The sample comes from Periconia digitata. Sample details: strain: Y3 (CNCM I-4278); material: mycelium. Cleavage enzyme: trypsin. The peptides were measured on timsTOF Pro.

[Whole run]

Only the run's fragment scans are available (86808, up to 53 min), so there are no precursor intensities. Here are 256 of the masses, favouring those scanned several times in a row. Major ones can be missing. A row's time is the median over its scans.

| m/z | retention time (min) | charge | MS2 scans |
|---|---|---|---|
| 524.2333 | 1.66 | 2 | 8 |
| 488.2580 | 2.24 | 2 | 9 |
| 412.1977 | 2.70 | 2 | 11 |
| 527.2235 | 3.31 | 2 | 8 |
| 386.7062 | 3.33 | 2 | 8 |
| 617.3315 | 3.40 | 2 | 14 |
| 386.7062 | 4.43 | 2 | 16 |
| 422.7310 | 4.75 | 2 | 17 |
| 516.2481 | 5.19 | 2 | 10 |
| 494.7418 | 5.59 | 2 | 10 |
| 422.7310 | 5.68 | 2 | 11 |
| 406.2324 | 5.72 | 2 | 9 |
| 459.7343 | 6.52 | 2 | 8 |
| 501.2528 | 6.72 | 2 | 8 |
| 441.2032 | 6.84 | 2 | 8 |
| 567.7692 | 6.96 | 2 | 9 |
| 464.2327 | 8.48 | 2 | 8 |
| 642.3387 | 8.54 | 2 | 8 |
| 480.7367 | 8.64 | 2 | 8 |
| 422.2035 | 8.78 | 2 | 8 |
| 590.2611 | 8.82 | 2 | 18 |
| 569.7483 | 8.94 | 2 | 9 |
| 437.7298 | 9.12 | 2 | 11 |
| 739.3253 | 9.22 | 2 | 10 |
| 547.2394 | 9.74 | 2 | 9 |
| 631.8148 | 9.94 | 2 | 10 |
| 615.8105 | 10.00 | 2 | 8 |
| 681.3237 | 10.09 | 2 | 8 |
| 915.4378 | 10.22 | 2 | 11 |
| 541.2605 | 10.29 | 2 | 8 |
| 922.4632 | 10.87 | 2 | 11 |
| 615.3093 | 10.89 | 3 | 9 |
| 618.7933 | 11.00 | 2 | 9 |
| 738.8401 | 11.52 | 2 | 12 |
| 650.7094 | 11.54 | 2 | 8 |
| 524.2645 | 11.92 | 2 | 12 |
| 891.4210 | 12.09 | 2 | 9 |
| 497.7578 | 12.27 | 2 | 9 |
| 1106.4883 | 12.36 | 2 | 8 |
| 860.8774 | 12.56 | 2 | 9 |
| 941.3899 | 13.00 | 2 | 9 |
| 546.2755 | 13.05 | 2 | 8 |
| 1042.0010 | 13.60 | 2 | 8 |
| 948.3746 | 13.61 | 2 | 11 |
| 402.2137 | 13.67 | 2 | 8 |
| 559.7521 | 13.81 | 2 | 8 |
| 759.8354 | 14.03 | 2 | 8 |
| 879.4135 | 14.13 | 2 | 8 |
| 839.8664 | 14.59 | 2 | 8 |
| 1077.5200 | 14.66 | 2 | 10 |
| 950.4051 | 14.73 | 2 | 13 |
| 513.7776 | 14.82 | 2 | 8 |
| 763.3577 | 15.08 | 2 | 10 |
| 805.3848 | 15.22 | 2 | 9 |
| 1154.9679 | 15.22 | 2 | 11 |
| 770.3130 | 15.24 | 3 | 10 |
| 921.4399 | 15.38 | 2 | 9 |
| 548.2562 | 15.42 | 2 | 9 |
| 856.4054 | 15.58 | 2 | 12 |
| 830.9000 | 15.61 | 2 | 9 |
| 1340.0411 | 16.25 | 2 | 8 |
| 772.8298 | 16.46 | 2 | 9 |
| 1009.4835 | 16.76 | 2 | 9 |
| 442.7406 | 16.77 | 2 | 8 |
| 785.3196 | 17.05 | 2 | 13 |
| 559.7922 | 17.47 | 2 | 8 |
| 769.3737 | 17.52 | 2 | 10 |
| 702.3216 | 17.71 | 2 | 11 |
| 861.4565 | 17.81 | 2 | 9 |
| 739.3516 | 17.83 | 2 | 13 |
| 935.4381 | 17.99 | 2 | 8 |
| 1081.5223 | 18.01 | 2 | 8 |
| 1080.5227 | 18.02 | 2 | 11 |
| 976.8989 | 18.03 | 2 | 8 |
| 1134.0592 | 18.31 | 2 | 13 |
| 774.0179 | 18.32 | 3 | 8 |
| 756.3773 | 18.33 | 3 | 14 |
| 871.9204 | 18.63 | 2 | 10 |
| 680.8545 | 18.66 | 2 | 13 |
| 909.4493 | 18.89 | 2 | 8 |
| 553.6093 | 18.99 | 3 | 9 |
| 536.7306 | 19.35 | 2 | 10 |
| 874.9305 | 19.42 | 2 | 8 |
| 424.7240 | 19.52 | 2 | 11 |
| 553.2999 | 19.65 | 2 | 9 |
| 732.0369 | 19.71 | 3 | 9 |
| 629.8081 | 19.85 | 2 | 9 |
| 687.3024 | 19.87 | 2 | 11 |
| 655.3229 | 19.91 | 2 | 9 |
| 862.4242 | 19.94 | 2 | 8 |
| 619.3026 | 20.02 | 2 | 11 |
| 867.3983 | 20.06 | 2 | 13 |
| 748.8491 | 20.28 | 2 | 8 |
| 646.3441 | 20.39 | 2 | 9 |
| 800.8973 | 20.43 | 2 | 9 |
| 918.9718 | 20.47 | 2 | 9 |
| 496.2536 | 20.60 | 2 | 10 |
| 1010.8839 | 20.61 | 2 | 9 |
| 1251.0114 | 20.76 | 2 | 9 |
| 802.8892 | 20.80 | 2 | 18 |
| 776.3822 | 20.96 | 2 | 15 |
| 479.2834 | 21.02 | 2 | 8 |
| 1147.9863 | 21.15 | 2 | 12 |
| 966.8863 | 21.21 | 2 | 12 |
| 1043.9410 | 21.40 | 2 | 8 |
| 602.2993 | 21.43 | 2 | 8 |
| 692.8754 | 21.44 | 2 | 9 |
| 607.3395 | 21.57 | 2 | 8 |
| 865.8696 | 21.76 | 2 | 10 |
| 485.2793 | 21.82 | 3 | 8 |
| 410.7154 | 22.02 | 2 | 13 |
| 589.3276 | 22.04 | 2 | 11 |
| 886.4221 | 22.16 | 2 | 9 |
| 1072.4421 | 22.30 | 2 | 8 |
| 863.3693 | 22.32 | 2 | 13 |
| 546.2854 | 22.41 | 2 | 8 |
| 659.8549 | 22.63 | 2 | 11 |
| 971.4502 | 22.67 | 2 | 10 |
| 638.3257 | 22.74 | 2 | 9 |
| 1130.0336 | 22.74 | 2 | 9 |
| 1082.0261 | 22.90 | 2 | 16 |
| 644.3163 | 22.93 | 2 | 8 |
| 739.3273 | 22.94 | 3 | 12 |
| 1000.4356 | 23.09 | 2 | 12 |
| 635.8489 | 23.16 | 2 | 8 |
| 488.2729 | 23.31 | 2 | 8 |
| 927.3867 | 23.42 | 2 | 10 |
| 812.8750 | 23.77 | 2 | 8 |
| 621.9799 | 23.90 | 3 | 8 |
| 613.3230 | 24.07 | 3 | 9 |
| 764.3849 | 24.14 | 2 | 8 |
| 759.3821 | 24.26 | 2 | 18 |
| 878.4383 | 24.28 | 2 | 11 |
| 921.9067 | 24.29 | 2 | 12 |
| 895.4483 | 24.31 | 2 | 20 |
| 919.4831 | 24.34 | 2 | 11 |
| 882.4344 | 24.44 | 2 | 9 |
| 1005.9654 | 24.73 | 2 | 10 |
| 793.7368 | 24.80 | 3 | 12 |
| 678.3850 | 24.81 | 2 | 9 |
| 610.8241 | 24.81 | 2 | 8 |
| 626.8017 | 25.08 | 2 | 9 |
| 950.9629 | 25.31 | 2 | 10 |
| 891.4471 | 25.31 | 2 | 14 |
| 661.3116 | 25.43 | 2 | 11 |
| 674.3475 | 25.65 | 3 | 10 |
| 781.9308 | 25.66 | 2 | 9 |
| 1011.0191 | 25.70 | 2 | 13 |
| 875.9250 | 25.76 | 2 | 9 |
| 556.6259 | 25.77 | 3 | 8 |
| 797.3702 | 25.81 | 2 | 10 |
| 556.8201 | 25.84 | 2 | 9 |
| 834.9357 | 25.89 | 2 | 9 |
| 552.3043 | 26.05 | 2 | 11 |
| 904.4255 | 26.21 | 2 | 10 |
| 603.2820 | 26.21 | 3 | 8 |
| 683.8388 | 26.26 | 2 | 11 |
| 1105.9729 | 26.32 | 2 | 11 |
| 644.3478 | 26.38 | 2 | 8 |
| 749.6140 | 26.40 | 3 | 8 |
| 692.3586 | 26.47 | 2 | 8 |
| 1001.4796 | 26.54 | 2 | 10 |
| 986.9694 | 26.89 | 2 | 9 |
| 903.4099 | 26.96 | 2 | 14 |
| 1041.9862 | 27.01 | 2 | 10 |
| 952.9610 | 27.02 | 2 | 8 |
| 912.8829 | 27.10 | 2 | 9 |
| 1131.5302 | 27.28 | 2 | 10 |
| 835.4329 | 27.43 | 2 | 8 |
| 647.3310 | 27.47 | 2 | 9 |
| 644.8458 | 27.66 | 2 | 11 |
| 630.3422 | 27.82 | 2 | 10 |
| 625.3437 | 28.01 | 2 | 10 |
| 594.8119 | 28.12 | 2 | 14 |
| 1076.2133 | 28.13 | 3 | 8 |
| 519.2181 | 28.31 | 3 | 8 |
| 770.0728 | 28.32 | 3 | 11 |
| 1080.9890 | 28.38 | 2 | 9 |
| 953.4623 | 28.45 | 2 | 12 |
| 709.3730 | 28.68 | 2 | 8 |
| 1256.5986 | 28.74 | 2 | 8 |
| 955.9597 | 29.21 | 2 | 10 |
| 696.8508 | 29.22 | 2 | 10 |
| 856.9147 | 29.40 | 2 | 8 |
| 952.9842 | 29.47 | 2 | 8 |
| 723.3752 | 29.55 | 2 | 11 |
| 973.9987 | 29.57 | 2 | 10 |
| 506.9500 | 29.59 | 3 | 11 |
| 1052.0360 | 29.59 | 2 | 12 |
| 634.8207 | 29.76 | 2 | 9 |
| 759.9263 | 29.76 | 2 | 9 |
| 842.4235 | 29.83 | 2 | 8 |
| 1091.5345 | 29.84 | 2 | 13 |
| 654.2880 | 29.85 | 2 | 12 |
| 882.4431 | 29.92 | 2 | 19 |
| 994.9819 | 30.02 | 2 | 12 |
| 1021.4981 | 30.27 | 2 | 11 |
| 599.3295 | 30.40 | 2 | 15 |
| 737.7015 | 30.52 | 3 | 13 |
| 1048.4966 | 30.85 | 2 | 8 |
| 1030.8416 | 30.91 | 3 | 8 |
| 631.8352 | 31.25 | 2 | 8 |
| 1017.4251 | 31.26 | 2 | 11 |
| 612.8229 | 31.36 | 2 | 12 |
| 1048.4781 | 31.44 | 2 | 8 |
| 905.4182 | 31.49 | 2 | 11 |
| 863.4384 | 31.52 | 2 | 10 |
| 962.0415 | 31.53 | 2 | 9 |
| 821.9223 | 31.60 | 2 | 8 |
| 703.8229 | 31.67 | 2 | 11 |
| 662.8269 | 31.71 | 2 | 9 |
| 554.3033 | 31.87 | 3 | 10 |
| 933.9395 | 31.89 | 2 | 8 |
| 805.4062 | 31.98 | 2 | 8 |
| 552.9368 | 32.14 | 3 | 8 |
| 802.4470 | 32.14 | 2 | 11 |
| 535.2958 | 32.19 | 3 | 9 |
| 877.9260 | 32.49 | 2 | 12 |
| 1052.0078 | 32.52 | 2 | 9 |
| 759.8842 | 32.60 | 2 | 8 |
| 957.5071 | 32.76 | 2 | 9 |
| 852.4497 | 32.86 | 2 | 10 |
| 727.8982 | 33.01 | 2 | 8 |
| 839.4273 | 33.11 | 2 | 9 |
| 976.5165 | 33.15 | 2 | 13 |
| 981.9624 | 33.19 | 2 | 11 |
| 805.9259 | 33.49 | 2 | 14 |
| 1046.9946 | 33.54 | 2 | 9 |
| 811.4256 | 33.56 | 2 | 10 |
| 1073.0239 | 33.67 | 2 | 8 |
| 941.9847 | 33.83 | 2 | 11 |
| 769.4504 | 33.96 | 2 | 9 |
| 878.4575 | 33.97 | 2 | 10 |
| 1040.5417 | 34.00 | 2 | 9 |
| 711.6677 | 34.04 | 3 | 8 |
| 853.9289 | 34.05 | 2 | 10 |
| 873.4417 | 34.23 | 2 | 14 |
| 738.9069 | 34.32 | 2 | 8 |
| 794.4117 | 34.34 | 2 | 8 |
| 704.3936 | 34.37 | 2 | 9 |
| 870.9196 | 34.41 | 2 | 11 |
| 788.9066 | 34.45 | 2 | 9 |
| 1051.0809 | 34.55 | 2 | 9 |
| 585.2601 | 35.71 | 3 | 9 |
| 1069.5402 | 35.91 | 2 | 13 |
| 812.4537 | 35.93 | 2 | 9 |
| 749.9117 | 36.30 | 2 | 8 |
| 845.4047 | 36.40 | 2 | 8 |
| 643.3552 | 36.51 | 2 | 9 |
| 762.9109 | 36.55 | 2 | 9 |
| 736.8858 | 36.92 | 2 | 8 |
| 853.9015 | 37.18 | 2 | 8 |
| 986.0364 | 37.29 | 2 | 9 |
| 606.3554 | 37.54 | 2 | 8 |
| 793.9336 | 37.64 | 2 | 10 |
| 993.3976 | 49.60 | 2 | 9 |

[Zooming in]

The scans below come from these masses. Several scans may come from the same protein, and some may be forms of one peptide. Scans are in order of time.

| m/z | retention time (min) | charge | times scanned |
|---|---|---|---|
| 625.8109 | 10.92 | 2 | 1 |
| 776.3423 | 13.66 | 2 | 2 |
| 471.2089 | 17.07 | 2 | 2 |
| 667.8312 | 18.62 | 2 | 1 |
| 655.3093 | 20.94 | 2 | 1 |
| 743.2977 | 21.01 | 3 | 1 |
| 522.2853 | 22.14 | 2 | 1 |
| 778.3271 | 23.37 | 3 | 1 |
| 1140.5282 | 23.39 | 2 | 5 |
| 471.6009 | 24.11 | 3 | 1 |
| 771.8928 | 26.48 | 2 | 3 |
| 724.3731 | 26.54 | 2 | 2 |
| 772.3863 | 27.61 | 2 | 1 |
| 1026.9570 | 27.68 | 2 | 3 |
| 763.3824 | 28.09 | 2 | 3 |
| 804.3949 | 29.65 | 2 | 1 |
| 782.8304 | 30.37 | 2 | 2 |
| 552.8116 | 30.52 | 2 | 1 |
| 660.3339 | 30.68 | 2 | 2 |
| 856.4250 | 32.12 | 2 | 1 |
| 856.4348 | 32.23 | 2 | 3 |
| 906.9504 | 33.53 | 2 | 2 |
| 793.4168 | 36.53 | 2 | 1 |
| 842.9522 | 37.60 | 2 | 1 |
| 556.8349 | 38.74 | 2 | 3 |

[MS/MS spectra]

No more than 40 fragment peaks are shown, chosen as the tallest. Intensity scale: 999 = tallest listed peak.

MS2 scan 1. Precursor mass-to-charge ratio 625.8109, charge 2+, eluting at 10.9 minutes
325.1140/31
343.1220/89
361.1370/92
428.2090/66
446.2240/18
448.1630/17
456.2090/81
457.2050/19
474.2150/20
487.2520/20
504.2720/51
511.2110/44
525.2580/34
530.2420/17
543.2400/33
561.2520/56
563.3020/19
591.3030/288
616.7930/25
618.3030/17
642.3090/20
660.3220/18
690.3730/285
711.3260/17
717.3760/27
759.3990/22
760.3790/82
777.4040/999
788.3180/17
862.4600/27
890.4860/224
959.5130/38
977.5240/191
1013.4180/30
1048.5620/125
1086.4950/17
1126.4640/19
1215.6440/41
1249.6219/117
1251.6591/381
Peaks accounted for:
  504.2720 y4
  591.3030 y5
  690.3730 y6
  777.4040 y7
  890.4860 y8
  977.5240 y9
  1048.5620 y10
  361.1370 b4
  474.2150 b5
  561.2520 b6
  660.3220 b7
  487.2520 y4-NH3
  759.3990 y7-H2O
  760.3790 y7-NH3
  959.5130 y9-H2O
  343.1220 b4-H2O
  456.2090 b5-H2O
  543.2400 b6-H2O
  642.3090 b7-H2O
  1086.4950 b11-H2O
  446.2240 a5
  616.7930 parent-H2O 2+
Rank 1: SDASISVSQQTK
Probability: 0.99
Competing matches: none close
From: GTP cyclohydrolase II (PDIGIT_LOCUS6365, A0A9W4UE33)

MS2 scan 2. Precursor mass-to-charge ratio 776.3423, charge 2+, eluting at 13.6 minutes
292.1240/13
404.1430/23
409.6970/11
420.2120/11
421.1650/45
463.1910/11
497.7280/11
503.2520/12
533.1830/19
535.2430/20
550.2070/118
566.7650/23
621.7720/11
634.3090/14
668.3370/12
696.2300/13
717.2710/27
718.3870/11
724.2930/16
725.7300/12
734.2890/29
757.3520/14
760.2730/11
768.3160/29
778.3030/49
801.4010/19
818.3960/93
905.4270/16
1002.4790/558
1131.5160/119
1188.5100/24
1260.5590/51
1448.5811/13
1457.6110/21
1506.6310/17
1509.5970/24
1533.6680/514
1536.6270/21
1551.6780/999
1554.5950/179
Peaks accounted for:
  420.2120 y4
  535.2430 y5
  634.3090 y6
  818.3960 y8
  409.6970 y8 2+
  905.4270 y9
  1002.4790 y10
  1131.5160 y11
  1260.5590 y12
  292.1240 b2
  421.1650 b3
  550.2070 b4
  734.2890 b6
  621.7720 y12-H2O 2+
  404.1430 b3-NH3
  533.1830 b4-NH3
  717.2710 b6-NH3
  1551.6780 parent
Rank 1: QYEEPSPSVDSSAR
Probability: 0.99
Competing matches: none close
From: GTP cyclohydrolase II (PDIGIT_LOCUS6365, A0A9W4UE33)

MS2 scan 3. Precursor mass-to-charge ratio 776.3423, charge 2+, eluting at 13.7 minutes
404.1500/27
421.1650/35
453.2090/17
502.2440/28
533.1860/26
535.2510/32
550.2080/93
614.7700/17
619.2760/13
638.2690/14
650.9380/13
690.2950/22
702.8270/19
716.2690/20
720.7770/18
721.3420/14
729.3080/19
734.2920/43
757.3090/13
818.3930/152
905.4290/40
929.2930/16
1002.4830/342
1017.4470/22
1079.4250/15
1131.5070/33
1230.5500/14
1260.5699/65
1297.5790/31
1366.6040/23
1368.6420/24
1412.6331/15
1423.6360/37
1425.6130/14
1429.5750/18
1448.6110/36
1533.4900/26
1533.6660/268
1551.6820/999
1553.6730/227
Same precursor as scan 2 and at about the same time. Recurring here: scan 2's b4, b6, y5, y8, y9, y10, y11 and y12.
Peaks accounted for:
  535.2510 y5
  721.3420 y7
  818.3930 y8
  905.4290 y9
  453.2090 y9 2+
  1002.4830 y10
  1131.5070 y11
  1260.5699 y12
  1423.6360 y13
  421.1650 b3
  550.2080 b4
  734.2920 b6
  1017.4470 b9
  404.1500 b3-NH3
  533.1860 b4-NH3
  1551.6820 parent
Rank 1: QYEEPSPSVDSSAR
Probability: 0.99
Competing matches: none close
From: GTP cyclohydrolase II (PDIGIT_LOCUS6365, A0A9W4UE33)

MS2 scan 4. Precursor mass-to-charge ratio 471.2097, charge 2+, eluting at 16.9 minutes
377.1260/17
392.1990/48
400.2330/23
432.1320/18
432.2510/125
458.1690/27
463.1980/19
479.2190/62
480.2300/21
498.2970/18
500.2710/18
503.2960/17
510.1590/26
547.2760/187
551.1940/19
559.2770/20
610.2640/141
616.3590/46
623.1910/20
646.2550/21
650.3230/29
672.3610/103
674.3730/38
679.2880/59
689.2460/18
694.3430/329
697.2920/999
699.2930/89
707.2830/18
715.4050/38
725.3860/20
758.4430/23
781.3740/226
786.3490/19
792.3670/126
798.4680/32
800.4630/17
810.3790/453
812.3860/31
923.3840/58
Peaks accounted for:
  392.1990 y3
  479.2190 y4
  610.2640 y5
  697.2920 y6
  810.3790 y7
  463.1980 b4
  679.2880 y6-H2O
  792.3670 y7-H2O
  646.2550 b6-H2O
Rank 1: MLSMSNMK
Probability: 0.99
Competing matches: none close
From: GTP cyclohydrolase II (PDIGIT_LOCUS6365, A0A9W4UE33)

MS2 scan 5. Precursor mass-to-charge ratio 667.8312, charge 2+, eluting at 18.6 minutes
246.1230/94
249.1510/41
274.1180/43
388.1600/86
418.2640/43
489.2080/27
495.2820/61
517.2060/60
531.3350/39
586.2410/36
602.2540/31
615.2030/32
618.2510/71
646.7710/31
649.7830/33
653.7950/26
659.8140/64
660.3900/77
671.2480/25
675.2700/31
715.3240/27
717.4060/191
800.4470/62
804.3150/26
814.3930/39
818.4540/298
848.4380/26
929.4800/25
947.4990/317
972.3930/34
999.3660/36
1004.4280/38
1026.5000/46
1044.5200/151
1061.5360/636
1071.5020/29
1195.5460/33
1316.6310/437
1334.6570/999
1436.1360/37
Peaks accounted for:
  418.2640 y4
  660.3900 y6
  717.4060 y7
  818.4540 y8
  947.4990 y9
  1061.5360 y10
  274.1180 b2
  388.1600 b3
  517.2060 b4
  618.2510 b5
  675.2700 b6
  804.3150 b7
  800.4470 y8-H2O
  929.4800 y9-H2O
  1044.5200 y10-NH3
  246.1230 a2
  489.2080 a4
  1334.6570 parent
Rank 1: C(+57.02)LNETGELAVTK
Probability: 0.99
Competing matches: none close
From: GTP cyclohydrolase II (PDIGIT_LOCUS6365, A0A9W4UE33)

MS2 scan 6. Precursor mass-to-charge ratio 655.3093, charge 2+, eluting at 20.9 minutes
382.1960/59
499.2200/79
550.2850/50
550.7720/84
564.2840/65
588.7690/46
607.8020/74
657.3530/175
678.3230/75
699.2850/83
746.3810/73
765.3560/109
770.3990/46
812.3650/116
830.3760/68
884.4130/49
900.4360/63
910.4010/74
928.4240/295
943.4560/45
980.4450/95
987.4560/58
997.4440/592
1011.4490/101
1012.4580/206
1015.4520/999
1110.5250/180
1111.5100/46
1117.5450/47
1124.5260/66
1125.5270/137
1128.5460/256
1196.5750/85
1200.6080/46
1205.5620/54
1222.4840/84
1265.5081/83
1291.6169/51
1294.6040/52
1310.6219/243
Peaks accounted for:
  382.1960 y3
  1011.4490 y10
  1124.5260 y11
  564.2840 b6
  678.3230 b8
  765.3560 b9
  928.4240 b10
  1015.4520 b11
  1128.5460 b12
  910.4010 b10-H2O
  997.4440 b11-H2O
  499.2200 b11-H2O 2+
  1110.5250 b12-H2O
  1111.5100 b12-NH3
  987.4560 a11
Rank 1: NAIGAHGGSYSIY
Probability: 0.99
Competing matches: none close
From: GTP cyclohydrolase II (PDIGIT_LOCUS6365, A0A9W4UE33)

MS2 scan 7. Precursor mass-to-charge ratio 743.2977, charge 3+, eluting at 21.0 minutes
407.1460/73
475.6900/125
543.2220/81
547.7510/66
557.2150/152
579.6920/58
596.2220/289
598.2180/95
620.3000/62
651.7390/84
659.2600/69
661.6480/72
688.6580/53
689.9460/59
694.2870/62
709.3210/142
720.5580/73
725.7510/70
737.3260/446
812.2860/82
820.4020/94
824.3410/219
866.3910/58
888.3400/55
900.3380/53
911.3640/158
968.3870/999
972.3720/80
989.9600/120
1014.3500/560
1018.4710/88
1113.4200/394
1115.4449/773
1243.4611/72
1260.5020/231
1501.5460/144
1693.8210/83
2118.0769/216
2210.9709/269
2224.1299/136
Peaks accounted for:
  596.2220 y4
  709.3210 y5
  824.3410 y6
  911.3640 y7
  968.3870 y8
  1115.4449 y9
  812.2860 b7
  1014.3500 b9
  1113.4200 b10
  557.2150 b10 2+
  1260.5020 b11
  659.2600 b12 2+
  475.6900 y8-H2O 2+
  1243.4611 b11-NH3
  1501.5460 b14-H2O
  888.3400 b16-NH3 2+
Rank 1: VHDEC(+57.02)NGSDVFGSDIC(+57.02)TC(+57.02)R
Probability: 0.90
Competing matches: none close
From: GTP cyclohydrolase II (PDIGIT_LOCUS6365, A0A9W4UE33)

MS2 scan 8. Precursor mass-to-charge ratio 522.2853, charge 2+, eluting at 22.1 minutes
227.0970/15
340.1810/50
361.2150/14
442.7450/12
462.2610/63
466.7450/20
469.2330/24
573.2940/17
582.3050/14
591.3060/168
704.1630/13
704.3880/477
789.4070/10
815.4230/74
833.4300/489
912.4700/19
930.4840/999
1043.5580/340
Peaks accounted for:
  361.2150 y3
  462.2610 y4
  591.3060 y5
  704.3880 y6
  833.4300 y7
  930.4840 y8
  340.1810 b3
  582.3050 b5
  573.2940 y5-H2O
  815.4230 y7-H2O
  912.4700 y8-H2O
  1043.5580 parent
Rank 1: LPELETSVR
Probability: 0.99
Competing matches: none close
From: GTP cyclohydrolase II (PDIGIT_LOCUS6365, A0A9W4UE33)

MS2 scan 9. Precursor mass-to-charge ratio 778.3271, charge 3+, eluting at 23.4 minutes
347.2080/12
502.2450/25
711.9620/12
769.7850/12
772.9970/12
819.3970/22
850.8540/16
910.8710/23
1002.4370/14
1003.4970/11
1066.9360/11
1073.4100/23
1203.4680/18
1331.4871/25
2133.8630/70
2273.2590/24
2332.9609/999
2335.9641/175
Peaks accounted for:
  1066.9360 y19 2+
  1073.4100 b9
  1331.4871 b11
  2332.9609 parent
Rank 1: TVEAISQQYEEPSPSVDSSAR with an iron(III) ion in place of three protons (+52.911 Da) (unlocalised)
Probability: 0.40
Competing matches: none close
From: GTP cyclohydrolase II (PDIGIT_LOCUS6365, A0A9W4UE33), if the peptide is right

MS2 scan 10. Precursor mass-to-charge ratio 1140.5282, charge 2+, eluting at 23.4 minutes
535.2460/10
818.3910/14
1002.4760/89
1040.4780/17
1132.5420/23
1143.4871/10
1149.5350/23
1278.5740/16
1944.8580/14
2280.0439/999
Compared with scan 2, this peptide measures about 728.37 Da heavier. Recurring here: that scan's y5, y8 and y10. Moved by the same mass: that scan's b3 to 1149.5350 (b10 here), b4 to 1278.5740 (b11 here).
Peaks accounted for:
  535.2460 y5
  818.3910 y8
  1002.4760 y10
  1040.4780 y19 2+
  1149.5350 b10
  1278.5740 b11
  2280.0439 parent
Rank 1: TVEAISQQYEEPSPSVDSSAR
Probability: 0.90
Competing matches: none close
From: GTP cyclohydrolase II (PDIGIT_LOCUS6365, A0A9W4UE33)

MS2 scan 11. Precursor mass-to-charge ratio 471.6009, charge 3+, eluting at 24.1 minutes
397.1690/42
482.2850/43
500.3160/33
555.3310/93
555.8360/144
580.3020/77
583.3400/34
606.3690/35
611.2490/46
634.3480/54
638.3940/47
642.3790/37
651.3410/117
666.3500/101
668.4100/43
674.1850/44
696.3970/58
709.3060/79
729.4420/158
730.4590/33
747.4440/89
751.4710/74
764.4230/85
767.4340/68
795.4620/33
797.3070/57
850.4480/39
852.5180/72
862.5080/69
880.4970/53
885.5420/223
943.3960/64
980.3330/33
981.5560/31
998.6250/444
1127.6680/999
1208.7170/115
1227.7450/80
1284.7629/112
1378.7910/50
Peaks accounted for:
  729.4420 y7
  885.5420 y8
  998.6250 y9
  1127.6680 y10
  642.3790 y12 2+
  555.3310 y10-H2O 2+
  1208.7170 y11-H2O
  397.1690 b4-H2O
  666.3500 b6-H2O
  583.3400 int. PSIAIT
Rank 1: EGVEIRPSIAITK
Probability: 0.99
Competing matches: none close
From: GTP cyclohydrolase II (PDIGIT_LOCUS6365, A0A9W4UE33)

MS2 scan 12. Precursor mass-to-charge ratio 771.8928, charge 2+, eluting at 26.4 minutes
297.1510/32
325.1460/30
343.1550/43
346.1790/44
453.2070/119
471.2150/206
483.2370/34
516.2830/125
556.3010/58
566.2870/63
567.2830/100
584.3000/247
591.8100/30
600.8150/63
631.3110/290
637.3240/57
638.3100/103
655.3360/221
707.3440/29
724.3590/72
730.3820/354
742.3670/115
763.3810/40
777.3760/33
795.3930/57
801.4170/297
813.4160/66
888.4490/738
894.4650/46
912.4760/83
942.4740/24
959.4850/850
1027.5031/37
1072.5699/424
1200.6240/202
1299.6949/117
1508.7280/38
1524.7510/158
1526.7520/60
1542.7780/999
Peaks accounted for:
  346.1790 y3
  516.2830 y5
  631.3110 y6
  730.3820 y7
  801.4170 y8
  888.4490 y9
  959.4850 y10
  1072.5699 y11
  1200.6240 y12
  600.8150 y12 2+
  1299.6949 y13
  343.1550 b3
  471.2150 b4
  584.3000 b5
  655.3360 b6
  742.3670 b7
  813.4160 b8
  912.4760 b9
  1027.5031 b10
  591.8100 y12-H2O 2+
  325.1460 b3-H2O
  453.2070 b4-H2O
  566.2870 b5-H2O
  637.3240 b6-H2O
  638.3100 b6-NH3
  724.3590 b7-H2O
  795.3930 b8-H2O
  894.4650 b9-H2O
  556.3010 a5
  763.3810 parent-NH3 2+
  1542.7780 parent
Rank 1: ENVQLASAVDGINGR
Probability: 0.99
Competing matches: none close
From: GTP cyclohydrolase II (PDIGIT_LOCUS6365, A0A9W4UE33)

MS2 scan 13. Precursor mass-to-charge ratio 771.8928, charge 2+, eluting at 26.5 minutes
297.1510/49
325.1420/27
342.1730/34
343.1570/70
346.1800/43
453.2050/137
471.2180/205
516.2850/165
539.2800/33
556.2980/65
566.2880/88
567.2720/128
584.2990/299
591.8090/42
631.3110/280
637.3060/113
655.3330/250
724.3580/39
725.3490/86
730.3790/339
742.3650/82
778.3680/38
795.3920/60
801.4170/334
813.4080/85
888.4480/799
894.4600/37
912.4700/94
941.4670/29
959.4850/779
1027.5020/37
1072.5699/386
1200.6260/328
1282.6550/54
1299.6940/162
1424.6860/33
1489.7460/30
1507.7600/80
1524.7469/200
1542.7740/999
Same precursor as scan 12 and at about the same time. Recurring here: scan 12's y6, y7, y8, y9, y10, y11, y12 and y13.
Peaks accounted for:
  346.1800 y3
  516.2850 y5
  631.3110 y6
  730.3790 y7
  801.4170 y8
  888.4480 y9
  959.4850 y10
  1072.5699 y11
  1200.6260 y12
  1299.6940 y13
  343.1570 b3
  471.2180 b4
  584.2990 b5
  655.3330 b6
  742.3650 b7
  813.4080 b8
  912.4700 b9
  1027.5020 b10
  941.4670 y10-H2O
  591.8090 y12-H2O 2+
  1282.6550 y13-NH3
  453.2050 b4-H2O
  566.2880 b5-H2O
  567.2720 b5-NH3
  724.3580 b7-H2O
  725.3490 b7-NH3
  795.3920 b8-H2O
  894.4600 b9-H2O
  1542.7740 parent
  342.1730 int. NVQ
Rank 1: ENVQLASAVDGINGR
Probability: 0.99
Competing matches: none close
From: GTP cyclohydrolase II (PDIGIT_LOCUS6365, A0A9W4UE33)

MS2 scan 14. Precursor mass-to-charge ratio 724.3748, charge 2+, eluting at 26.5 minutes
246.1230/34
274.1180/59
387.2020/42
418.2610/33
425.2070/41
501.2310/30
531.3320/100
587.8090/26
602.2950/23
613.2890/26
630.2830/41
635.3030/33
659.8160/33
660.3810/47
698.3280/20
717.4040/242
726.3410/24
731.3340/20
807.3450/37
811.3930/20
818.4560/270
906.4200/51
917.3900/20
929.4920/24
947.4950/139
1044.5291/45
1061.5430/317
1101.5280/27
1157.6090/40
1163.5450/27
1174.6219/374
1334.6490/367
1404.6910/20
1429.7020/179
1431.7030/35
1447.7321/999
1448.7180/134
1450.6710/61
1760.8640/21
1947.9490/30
Relative to scan 5, the neutral mass is about 113.09 Da heavier. The peaks in common include scan 5's y4, y6, y7, y8, y9 and y10. Shifted by that mass: that scan's b2 to 387.2020 (b3 here), b4 to 630.2830 (b5 here), b5 to 731.3340 (b6 here), b7 to 917.3900 (b8 here).
Peaks accounted for:
  418.2610 y4
  660.3810 y6
  717.4040 y7
  818.4560 y8
  947.4950 y9
  1061.5430 y10
  1174.6219 y11
  587.8090 y11 2+
  1334.6490 y12
  274.1180 b2
  387.2020 b3
  630.2830 b5
  731.3340 b6
  917.3900 b8
  1101.5280 b10
  929.4920 y9-H2O
  1044.5291 y10-NH3
  1157.6090 y11-NH3
  246.1230 a2
  1447.7321 parent
Rank 1: IC(+57.02)LNETGELAVTK
Probability: 0.99
Competing matches: none close
From: GTP cyclohydrolase II (PDIGIT_LOCUS6365, A0A9W4UE33)

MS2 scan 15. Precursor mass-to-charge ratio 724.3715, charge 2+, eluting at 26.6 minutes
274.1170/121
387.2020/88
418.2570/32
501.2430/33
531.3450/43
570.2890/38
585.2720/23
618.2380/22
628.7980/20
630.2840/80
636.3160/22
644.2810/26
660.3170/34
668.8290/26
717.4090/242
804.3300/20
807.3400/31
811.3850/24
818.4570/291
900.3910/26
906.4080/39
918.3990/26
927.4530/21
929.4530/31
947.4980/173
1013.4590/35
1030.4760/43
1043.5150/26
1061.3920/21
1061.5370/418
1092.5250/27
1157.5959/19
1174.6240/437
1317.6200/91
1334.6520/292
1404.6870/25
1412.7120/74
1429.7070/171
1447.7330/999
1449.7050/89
Same precursor as scan 14 and at about the same time. The peaks in common include scan 14's b5, y4, y7, y8, y9, y10, y11 and y12.
Peaks accounted for:
  418.2570 y4
  531.3450 y5
  717.4090 y7
  818.4570 y8
  947.4980 y9
  1061.5370 y10
  1174.6240 y11
  1334.6520 y12
  274.1170 b2
  387.2020 b3
  501.2430 b4
  630.2840 b5
  1030.4760 b9
  1043.5150 y10-H2O
  1157.5959 y11-NH3
  1317.6200 y12-NH3
  1013.4590 b9-NH3
  1447.7330 parent
Rank 1: IC(+57.02)LNETGELAVTK
Probability: 0.99
Competing matches: none close
From: GTP cyclohydrolase II (PDIGIT_LOCUS6365, A0A9W4UE33)

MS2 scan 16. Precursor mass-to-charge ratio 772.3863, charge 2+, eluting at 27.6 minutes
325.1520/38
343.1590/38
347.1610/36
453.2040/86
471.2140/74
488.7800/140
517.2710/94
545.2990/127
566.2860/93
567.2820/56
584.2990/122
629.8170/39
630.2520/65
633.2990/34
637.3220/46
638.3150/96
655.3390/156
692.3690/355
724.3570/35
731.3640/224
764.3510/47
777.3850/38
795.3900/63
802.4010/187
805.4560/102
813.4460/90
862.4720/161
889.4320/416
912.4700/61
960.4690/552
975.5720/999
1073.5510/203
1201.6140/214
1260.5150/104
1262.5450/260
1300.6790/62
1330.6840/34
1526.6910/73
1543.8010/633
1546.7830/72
Compared with scan 12, the neutral mass is about 0.99 Da heavier. The peaks in common include that scan's b3, b4, b5, b6 and b9. Shifted by that mass: scan 12's y3 to 347.1610, y5 to 517.2710, y7 to 731.3640, y8 to 802.4010, y9 to 889.4320.
Peaks accounted for:
  347.1610 y3
  517.2710 y5
  731.3640 y7
  802.4010 y8
  889.4320 y9
  960.4690 y10
  1073.5510 y11
  1201.6140 y12
  1300.6790 y13
  343.1590 b3
  471.2140 b4
  584.2990 b5
  655.3390 b6
  912.4700 b9
  325.1520 b3-H2O
  453.2040 b4-H2O
  566.2860 b5-H2O
  637.3220 b6-H2O
  638.3150 b6-NH3
  724.3570 b7-H2O
  795.3900 b8-H2O
Rank 1: ENVQLASAVDGIN(+0.98)GR
Probability: 0.95
Competing matches: none close
From: GTP cyclohydrolase II (PDIGIT_LOCUS6365, A0A9W4UE33)

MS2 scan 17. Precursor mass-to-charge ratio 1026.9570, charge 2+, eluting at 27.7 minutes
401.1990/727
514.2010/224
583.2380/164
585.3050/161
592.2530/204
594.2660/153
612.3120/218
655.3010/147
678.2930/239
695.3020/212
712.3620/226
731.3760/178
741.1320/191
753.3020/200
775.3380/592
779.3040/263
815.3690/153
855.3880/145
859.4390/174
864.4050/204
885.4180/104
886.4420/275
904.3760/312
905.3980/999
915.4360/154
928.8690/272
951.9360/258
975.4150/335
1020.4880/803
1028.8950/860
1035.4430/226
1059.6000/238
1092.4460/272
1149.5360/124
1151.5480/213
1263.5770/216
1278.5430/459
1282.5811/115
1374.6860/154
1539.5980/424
Peaks accounted for:
  678.2930 y7
  775.3380 y8
  904.3760 y9
  401.1990 b4
  1020.4880 b9
  1149.5360 b10
Rank 1: TVEAISQQYEEPSPSVDSS
Probability: 0.90
Competing matches: none close
From: GTP cyclohydrolase II (PDIGIT_LOCUS6365, A0A9W4UE33)

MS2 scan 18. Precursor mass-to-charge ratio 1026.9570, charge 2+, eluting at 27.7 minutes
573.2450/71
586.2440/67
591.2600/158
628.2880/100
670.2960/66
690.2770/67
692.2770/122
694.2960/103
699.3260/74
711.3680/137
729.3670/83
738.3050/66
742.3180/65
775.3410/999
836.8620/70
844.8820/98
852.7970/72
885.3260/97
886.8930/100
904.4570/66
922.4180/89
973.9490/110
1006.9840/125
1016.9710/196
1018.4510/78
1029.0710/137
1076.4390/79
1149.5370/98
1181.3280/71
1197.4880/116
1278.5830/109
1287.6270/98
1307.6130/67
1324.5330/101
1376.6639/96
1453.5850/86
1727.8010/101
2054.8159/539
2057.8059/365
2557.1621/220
Relative to scan 10, the neutral mass is about 227.14 Da lighter. Shared peaks include scan 10's b10 and b11. Moved by the same mass: scan 10's y8 to 591.2600 (y6 here), y10 to 775.3410 (y8 here).
Peaks accounted for:
  591.2600 y6
  775.3410 y8
  1324.5330 y12
  729.3670 b7
  1149.5370 b10
  1278.5830 b11
  573.2450 y6-H2O
  711.3680 b7-H2O
  1727.8010 b16-H2O
  1018.4510 parent-NH3 2+
Rank 1: TVEAISQQYEEPSPSVDSS
Probability: 0.60
Competing matches: none close
From: GTP cyclohydrolase II (PDIGIT_LOCUS6365, A0A9W4UE33), if the peptide is right

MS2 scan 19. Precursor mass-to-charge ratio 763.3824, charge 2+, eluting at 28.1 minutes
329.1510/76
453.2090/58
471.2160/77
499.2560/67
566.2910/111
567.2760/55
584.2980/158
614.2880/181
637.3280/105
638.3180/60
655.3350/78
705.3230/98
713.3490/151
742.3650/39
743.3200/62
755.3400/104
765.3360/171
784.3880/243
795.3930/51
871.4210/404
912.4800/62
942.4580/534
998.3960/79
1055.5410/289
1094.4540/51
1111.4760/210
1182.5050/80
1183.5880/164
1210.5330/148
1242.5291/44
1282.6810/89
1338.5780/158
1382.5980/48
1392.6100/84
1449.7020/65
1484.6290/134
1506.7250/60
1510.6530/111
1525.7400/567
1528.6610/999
Compared with scan 12, the neutral mass is about 17.02 Da lighter. Recurring here: that scan's b4, b5, b6, b7 and b9. Moved by the same mass: scan 12's y3 to 329.1510, y5 to 499.2560, y6 to 614.2880, y7 to 713.3490, y8 to 784.3880.
Peaks accounted for:
  329.1510 y3
  499.2560 y5
  614.2880 y6
  713.3490 y7
  784.3880 y8
  871.4210 y9
  942.4580 y10
  1055.5410 y11
  1183.5880 y12
  1282.6810 y13
  471.2160 b4
  584.2980 b5
  655.3350 b6
  742.3650 b7
  912.4800 b9
  453.2090 b4-H2O
  566.2910 b5-H2O
  567.2760 b5-NH3
  637.3280 b6-H2O
  638.3180 b6-NH3
  795.3930 b8-H2O
  1525.7400 parent
Rank 1: ENVQLASAVDGIN(-17.03)GR
Probability: 0.70
Competing matches: none close
From: GTP cyclohydrolase II (PDIGIT_LOCUS6365, A0A9W4UE33), if the peptide is right

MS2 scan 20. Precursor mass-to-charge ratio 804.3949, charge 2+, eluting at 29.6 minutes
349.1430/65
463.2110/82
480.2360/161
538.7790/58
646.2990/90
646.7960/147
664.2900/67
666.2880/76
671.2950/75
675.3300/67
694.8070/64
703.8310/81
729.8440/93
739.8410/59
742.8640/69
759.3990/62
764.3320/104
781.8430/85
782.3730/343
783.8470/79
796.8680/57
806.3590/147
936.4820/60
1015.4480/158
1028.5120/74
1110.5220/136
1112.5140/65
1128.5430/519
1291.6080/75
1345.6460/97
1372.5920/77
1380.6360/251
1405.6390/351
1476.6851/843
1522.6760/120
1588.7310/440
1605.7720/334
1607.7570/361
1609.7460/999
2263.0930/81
Peaks accounted for:
  480.2360 y4
  1015.4480 b11
  1128.5430 b12
  1291.6080 b13
  646.2990 b13 2+
  1405.6390 b14
  1476.6851 b15
  463.2110 y4-NH3
  646.7960 y13-NH3 2+
  1110.5220 b12-H2O
  694.8070 b14-NH3 2+
  729.8440 b15-H2O 2+
Rank 1: NAIGAHGGSYSIYNAL
Probability: 0.70
Competing matches: none close
From: GTP cyclohydrolase II (PDIGIT_LOCUS6365, A0A9W4UE33), if the peptide is right

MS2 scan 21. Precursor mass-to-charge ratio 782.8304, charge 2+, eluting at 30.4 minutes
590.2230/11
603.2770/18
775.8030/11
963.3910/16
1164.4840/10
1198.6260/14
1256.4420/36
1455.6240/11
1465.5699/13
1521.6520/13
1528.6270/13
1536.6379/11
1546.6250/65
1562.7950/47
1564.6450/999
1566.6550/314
Peaks accounted for:
  603.2770 y5
  1465.5699 y12
  1564.6450 parent
Rank 1: VPIPEEMIPEDSR and an iron(III) ion in place of three protons (+52.911 Da), position not fixed by the fragments
Probability: 0.30
Competing matches: none close
From: GTP cyclohydrolase II (PDIGIT_LOCUS6365, A0A9W4UE33), if the peptide is right

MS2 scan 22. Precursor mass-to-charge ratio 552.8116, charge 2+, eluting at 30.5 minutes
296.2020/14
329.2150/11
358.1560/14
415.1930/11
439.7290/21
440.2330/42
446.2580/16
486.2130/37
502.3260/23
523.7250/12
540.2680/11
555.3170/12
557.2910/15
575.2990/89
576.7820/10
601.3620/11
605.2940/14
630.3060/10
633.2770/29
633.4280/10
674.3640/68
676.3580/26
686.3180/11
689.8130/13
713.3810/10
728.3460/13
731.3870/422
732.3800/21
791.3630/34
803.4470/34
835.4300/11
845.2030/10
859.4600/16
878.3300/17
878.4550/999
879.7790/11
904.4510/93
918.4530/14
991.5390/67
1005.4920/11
Peaks accounted for:
  446.2580 y4
  575.2990 y5
  674.3640 y6
  731.3870 y7
  878.4550 y8
  439.7290 y8 2+
  991.5390 y9
  557.2910 y5-H2O
  713.3810 y7-H2O
  358.1560 int. VEE
Rank 1: LIFGVEEAVK
Probability: 0.99
Competing matches: none close
From: GTP cyclohydrolase II (PDIGIT_LOCUS6365, A0A9W4UE33)

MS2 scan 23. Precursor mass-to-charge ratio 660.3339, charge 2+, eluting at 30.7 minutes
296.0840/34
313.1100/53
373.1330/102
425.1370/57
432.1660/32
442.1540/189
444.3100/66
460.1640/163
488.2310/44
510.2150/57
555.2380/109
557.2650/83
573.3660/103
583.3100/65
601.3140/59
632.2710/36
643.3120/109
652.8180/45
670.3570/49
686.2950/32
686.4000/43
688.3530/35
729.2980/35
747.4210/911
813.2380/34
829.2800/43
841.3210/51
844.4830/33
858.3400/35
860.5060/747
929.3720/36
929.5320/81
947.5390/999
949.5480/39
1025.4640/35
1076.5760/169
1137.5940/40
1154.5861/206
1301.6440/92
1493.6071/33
Peaks accounted for:
  444.3100 y4
  573.3660 y5
  747.4210 y7
  860.5060 y8
  947.5390 y9
  1076.5760 y10
  373.1330 b3
  460.1640 b4
  929.5320 y9-H2O
  442.1540 b4-H2O
  555.2380 b5-H2O
  729.2980 b7-H2O
  858.3400 b8-H2O
  929.3720 b9-H2O
Rank 1: (+42.01)-SNESLSSEALLK
Probability: 0.99
Competing matches: none close
From: GTP cyclohydrolase II (PDIGIT_LOCUS6365, A0A9W4UE33)

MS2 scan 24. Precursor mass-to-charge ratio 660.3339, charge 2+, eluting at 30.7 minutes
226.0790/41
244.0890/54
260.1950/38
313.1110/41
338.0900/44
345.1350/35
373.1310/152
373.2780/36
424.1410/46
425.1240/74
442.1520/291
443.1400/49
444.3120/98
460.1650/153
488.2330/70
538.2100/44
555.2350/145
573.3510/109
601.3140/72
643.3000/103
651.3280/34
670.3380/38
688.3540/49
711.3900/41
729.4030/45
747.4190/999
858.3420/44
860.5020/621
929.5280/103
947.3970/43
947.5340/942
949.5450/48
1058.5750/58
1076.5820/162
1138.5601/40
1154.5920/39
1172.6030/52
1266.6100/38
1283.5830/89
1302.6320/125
Same precursor as scan 23 and at about the same time. Recurring here: scan 23's b3, b4, y4, y7, y8, y9 and y10.
Peaks accounted for:
  260.1950 y2
  373.2780 y3
  444.3120 y4
  573.3510 y5
  747.4190 y7
  860.5020 y8
  947.5340 y9
  1076.5820 y10
  244.0890 b2
  373.1310 b3
  460.1650 b4
  947.3970 b9
  729.4030 y7-H2O
  929.5280 y9-H2O
  1058.5750 y10-H2O
  1172.6030 y11-H2O
  226.0790 b2-H2O
  442.1520 b4-H2O
  443.1400 b4-NH3
  555.2350 b5-H2O
  858.3420 b8-H2O
  345.1350 a3
  651.3280 parent-H2O 2+
Rank 1: (+42.01)-SNESLSSEALLK
Probability: 0.99
Competing matches: none close
From: GTP cyclohydrolase II (PDIGIT_LOCUS6365, A0A9W4UE33)

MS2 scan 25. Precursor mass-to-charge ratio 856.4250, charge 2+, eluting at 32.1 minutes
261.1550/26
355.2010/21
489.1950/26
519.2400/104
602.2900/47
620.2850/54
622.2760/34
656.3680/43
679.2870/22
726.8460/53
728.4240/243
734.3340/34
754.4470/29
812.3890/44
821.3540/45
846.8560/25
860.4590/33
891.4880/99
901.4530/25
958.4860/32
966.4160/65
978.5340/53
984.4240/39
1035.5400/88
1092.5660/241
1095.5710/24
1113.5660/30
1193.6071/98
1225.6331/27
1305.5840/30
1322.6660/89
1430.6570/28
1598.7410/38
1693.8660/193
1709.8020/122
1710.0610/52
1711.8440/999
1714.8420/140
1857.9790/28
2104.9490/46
Peaks accounted for:
  728.4240 y6
  891.4880 y7
  978.5340 y8
  1035.5400 y9
  1092.5660 y10
  1193.6071 y11
  1322.6660 y12
  1598.7410 y14
  261.1550 b2
  519.2400 b4
  620.2850 b5
  734.3340 b7
  821.3540 b8
  984.4240 b9
  602.2900 b5-H2O
  966.4160 b9-H2O
  1305.5840 b12-H2O
  1711.8440 parent
Rank 1: LFEETGGSYPELITR
Probability: 0.99
Competing matches: none close
From: GTP cyclohydrolase II (PDIGIT_LOCUS6365, A0A9W4UE33)

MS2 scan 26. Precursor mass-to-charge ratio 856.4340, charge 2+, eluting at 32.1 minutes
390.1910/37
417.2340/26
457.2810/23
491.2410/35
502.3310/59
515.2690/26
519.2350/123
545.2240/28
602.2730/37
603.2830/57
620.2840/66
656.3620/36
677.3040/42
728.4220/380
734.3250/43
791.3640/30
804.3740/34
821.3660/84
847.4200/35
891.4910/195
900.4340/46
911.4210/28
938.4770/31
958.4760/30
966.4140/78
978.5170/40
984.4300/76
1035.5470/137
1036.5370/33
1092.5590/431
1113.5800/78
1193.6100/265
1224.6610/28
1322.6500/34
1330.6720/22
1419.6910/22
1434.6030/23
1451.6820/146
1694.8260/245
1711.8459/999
The same precursor as scan 25 and at about the same time. The peaks in common include scan 25's b9, y6, y7, y8, y9, y10, y11 and y12.
Peaks accounted for:
  502.3310 y4
  728.4220 y6
  891.4910 y7
  978.5170 y8
  1035.5470 y9
  1092.5590 y10
  1193.6100 y11
  1322.6500 y12
  1451.6820 y13
  519.2350 b4
  620.2840 b5
  677.3040 b6
  734.3250 b7
  821.3660 b8
  984.4300 b9
  791.3640 y14-NH3 2+
  602.2730 b5-H2O
  966.4140 b9-H2O
  847.4200 parent-H2O 2+
  1711.8459 parent
Rank 1: LFEETGGSYPELITR
Probability: 0.90
Competing matches: none close
From: GTP cyclohydrolase II (PDIGIT_LOCUS6365, A0A9W4UE33)

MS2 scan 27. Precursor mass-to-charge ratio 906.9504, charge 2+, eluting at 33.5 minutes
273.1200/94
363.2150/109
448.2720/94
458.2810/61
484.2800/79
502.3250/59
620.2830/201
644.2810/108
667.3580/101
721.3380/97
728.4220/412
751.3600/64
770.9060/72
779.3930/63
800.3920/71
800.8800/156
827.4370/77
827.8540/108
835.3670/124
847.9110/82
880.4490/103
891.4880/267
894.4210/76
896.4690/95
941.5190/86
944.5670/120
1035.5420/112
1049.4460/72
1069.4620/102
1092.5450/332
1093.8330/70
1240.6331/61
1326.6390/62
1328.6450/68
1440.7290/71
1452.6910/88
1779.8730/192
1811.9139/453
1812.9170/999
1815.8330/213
Relative to scan 26, the neutral mass is about 101.03 Da heavier. Recurring here: that scan's y4, y6, y7, y9 and y10. Moved by the same mass: scan 26's b4 to 620.2830 (b5 here), b7 to 835.3670 (b8 here).
Peaks accounted for:
  502.3250 y4
  728.4220 y6
  891.4880 y7
  1035.5420 y9
  1092.5450 y10
  620.2830 b5
  721.3380 b6
  835.3670 b8
  847.9110 y15-NH3 2+
Rank 1: TLFEETGGSYPELITR
Probability: 0.90
Competing matches: none close
From: GTP cyclohydrolase II (PDIGIT_LOCUS6365, A0A9W4UE33)

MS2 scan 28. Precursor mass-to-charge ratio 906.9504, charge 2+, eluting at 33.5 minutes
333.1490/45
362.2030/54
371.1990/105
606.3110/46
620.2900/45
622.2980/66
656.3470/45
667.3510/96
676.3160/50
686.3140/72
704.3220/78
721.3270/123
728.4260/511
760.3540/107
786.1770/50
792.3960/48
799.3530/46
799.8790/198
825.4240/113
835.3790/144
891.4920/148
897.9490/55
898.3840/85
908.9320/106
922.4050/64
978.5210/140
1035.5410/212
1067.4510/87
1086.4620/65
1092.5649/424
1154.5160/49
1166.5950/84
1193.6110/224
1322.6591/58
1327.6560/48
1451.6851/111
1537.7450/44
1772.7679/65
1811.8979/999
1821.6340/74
Same precursor as scan 27 and at about the same time. The peaks in common include that scan's b5, b6, b8, y6, y7, y9 and y10.
Peaks accounted for:
  728.4260 y6
  891.4920 y7
  978.5210 y8
  1035.5410 y9
  1092.5649 y10
  1193.6110 y11
  1322.6591 y12
  1451.6851 y13
  799.8790 y14 2+
  362.2030 b3
  620.2900 b5
  721.3270 b6
  835.3790 b8
  922.4050 b9
  1537.7450 b14
  760.3540 b7-H2O
  1067.4510 b10-H2O
  897.9490 parent-H2O 2+
Rank 1: TLFEETGGSYPELITR
Probability: 0.99
Competing matches: none close
From: GTP cyclohydrolase II (PDIGIT_LOCUS6365, A0A9W4UE33)

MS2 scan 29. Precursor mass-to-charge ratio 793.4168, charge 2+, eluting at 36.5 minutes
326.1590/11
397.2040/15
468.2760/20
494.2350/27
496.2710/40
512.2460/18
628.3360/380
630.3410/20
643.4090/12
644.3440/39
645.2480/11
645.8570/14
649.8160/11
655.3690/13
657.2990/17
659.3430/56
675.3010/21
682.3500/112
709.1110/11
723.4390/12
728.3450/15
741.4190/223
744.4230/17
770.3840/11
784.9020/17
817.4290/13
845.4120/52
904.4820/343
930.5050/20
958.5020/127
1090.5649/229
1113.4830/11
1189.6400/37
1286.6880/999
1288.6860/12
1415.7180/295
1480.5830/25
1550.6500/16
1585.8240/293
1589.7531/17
Peaks accounted for:
  628.3360 y6
  741.4190 y7
  904.4820 y8
  1090.5649 y9
  1286.6880 y11
  1415.7180 y12
  397.2040 b4
  496.2710 b5
  682.3500 b6
  845.4120 b7
  958.5020 b8
  468.2760 a5
  930.5050 a8
  784.9020 parent-NH3 2+
  1585.8240 parent
  512.2460 int. EPVW
Rank 1: AVEPVWYLPGVAER
Probability: 0.99
Competing matches: none close
From: GTP cyclohydrolase II (PDIGIT_LOCUS6365, A0A9W4UE33)

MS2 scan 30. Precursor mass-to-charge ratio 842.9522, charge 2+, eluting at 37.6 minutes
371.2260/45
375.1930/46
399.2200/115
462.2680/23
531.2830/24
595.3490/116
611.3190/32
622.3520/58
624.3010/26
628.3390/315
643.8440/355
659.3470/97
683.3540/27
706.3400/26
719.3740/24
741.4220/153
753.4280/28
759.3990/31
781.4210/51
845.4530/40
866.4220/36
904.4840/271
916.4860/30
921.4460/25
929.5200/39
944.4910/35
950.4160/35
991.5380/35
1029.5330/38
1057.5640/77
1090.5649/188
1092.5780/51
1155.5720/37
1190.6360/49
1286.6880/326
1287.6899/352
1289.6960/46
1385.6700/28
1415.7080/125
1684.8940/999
Compared with scan 29, this peptide measures about 99.07 Da heavier. The peaks in common include that scan's y6, y7, y8, y9, y11 and y12. Moved by the same mass: that scan's b5 to 595.3490 (b6 here), b6 to 781.4210 (b7 here), b7 to 944.4910 (b8 here), b8 to 1057.5640 (b9 here).
Peaks accounted for:
  375.1930 y3
  531.2830 y5
  628.3390 y6
  741.4220 y7
  904.4840 y8
  1090.5649 y9
  1286.6880 y11
  643.8440 y11 2+
  1415.7080 y12
  399.2200 b4
  595.3490 b6
  781.4210 b7
  944.4910 b8
  1057.5640 b9
  611.3190 y6-NH3
  371.2260 a4
  753.4280 a7
  916.4860 a8
  1684.8940 parent
  1287.6899 y11 isotope
Rank 1: VAVEPVWYLPGVAER
Probability: 0.99
Competing matches: none close
From: GTP cyclohydrolase II (PDIGIT_LOCUS6365, A0A9W4UE33)

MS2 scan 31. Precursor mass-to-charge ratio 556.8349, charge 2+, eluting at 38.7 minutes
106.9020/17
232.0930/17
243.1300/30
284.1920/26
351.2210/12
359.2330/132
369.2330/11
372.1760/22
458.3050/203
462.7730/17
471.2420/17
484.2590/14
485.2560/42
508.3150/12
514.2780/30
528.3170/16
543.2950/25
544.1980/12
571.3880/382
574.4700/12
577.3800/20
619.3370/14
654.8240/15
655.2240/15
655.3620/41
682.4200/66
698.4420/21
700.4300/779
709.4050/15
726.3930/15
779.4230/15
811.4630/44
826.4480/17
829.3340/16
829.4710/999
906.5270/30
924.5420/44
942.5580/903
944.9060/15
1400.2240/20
Peaks accounted for:
  359.2330 y3
  458.3050 y4
  571.3880 y5
  700.4300 y6
  829.4710 y7
  942.5580 y8
  528.3170 y9 2+
  284.1920 b3
  655.3620 b6
  682.4200 y6-H2O
  811.4630 y7-H2O
  924.5420 y8-H2O
  462.7730 y8-H2O 2+
  243.1300 int. LE
  372.1760 int. LEE
  471.2420 int. EELV
  485.2560 int. ILEE
Rank 1: GILEELVALR
Probability: 0.99
Competing matches: none close
From: GTP cyclohydrolase II (PDIGIT_LOCUS6365, A0A9W4UE33)

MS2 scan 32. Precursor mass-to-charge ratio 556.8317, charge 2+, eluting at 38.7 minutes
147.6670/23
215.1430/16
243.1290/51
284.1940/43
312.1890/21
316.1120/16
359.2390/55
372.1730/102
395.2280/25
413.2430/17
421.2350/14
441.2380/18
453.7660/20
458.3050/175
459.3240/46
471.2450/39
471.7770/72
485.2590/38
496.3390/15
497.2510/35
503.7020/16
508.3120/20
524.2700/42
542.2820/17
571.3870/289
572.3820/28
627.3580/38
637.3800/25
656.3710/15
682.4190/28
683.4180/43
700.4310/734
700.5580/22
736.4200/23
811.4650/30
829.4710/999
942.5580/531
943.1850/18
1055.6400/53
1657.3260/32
The same precursor as scan 31 and at about the same time. Recurring here: that scan's b3, y3, y4, y5, y6, y7 and y8.
Peaks accounted for:
  359.2390 y3
  458.3050 y4
  571.3870 y5
  700.4310 y6
  829.4710 y7
  942.5580 y8
  471.7770 y8 2+
  1055.6400 y9
  284.1940 b3
  413.2430 b4
  542.2820 b5
  682.4190 y6-H2O
  811.4650 y7-H2O
  395.2280 b4-H2O
  524.2700 b5-H2O
  736.4200 b7-H2O
  372.1730 int. LEE
  471.2450 int. EELV
  485.2590 int. ILEE
Rank 1: GILEELVALR
Probability: 0.99
Competing matches: none close
From: GTP cyclohydrolase II (PDIGIT_LOCUS6365, A0A9W4UE33)

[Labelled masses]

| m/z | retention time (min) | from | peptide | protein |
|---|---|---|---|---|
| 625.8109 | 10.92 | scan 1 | SDASISVSQQTK | GTP cyclohydrolase II (A0A9W4UE33) |
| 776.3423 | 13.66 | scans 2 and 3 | QYEEPSPSVDSSAR | GTP cyclohydrolase II (A0A9W4UE33) |
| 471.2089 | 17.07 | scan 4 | MLSMSNMK | GTP cyclohydrolase II (A0A9W4UE33) |
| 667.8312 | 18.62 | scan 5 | C(+57.02)LNETGELAVTK | GTP cyclohydrolase II (A0A9W4UE33) |
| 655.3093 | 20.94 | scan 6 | NAIGAHGGSYSIY | GTP cyclohydrolase II (A0A9W4UE33) |
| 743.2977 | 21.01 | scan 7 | VHDEC(+57.02)NGSDVFGSDIC(+57.02)TC(+57.02)R | GTP cyclohydrolase II (A0A9W4UE33) |
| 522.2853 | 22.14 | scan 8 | LPELETSVR | GTP cyclohydrolase II (A0A9W4UE33) |
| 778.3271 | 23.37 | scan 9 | TVEAISQQYEEPSPSVDSSAR and an iron(III) ion in place of three protons (+52.911 Da), position not fixed by the fragments (only a guess) | GTP cyclohydrolase II (A0A9W4UE33), if the peptide is right |
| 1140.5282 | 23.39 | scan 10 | TVEAISQQYEEPSPSVDSSAR | GTP cyclohydrolase II (A0A9W4UE33) |
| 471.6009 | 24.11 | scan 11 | EGVEIRPSIAITK | GTP cyclohydrolase II (A0A9W4UE33) |
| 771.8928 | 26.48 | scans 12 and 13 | ENVQLASAVDGINGR | GTP cyclohydrolase II (A0A9W4UE33) |
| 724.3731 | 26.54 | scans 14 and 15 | IC(+57.02)LNETGELAVTK | GTP cyclohydrolase II (A0A9W4UE33) |
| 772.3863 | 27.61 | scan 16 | ENVQLASAVDGIN(+0.98)GR | GTP cyclohydrolase II (A0A9W4UE33) |
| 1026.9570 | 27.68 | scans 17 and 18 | TVEAISQQYEEPSPSVDSS | GTP cyclohydrolase II (A0A9W4UE33) |
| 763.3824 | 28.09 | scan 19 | ENVQLASAVDGIN(-17.03)GR (uncertain) | GTP cyclohydrolase II (A0A9W4UE33), if the peptide is right |
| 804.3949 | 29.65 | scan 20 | NAIGAHGGSYSIYNAL (uncertain) | GTP cyclohydrolase II (A0A9W4UE33), if the peptide is right |
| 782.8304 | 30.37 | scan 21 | VPIPEEMIPEDSR with an iron(III) ion in place of three protons (+52.911 Da) (unlocalised) (only a guess) | GTP cyclohydrolase II (A0A9W4UE33), if the peptide is right |
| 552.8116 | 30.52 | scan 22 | LIFGVEEAVK | GTP cyclohydrolase II (A0A9W4UE33) |
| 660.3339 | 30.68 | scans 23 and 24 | (+42.01)-SNESLSSEALLK | GTP cyclohydrolase II (A0A9W4UE33) |
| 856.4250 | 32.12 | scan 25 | LFEETGGSYPELITR | GTP cyclohydrolase II (A0A9W4UE33) |
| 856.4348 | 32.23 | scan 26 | LFEETGGSYPELITR | GTP cyclohydrolase II (A0A9W4UE33) |
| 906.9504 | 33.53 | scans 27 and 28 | TLFEETGGSYPELITR | GTP cyclohydrolase II (A0A9W4UE33) |
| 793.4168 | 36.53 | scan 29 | AVEPVWYLPGVAER | GTP cyclohydrolase II (A0A9W4UE33) |
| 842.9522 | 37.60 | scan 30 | VAVEPVWYLPGVAER | GTP cyclohydrolase II (A0A9W4UE33) |
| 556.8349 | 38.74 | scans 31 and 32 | GILEELVALR | GTP cyclohydrolase II (A0A9W4UE33) |

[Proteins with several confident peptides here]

- Scans 1, 2, 3, 4, 5, 6, 7, 8, 10, 11, 12, 13, 14, 15, 16, 17, 22, 23, 24, 25, 26, 27, 28, 29, 30, 31 and 32: 19 peptides of GTP cyclohydrolase II (PDIGIT_LOCUS6365, A0A9W4UE33). These scans cover residues 2-23, 25-39, 55-66, 75-95, 147-159, 219-231, 236-244, 254-281, 292-307, 342-360, 363-372 and 448-455 of its 518 residues. Scans 9, 18, 19, 20 and 21 may belong here too.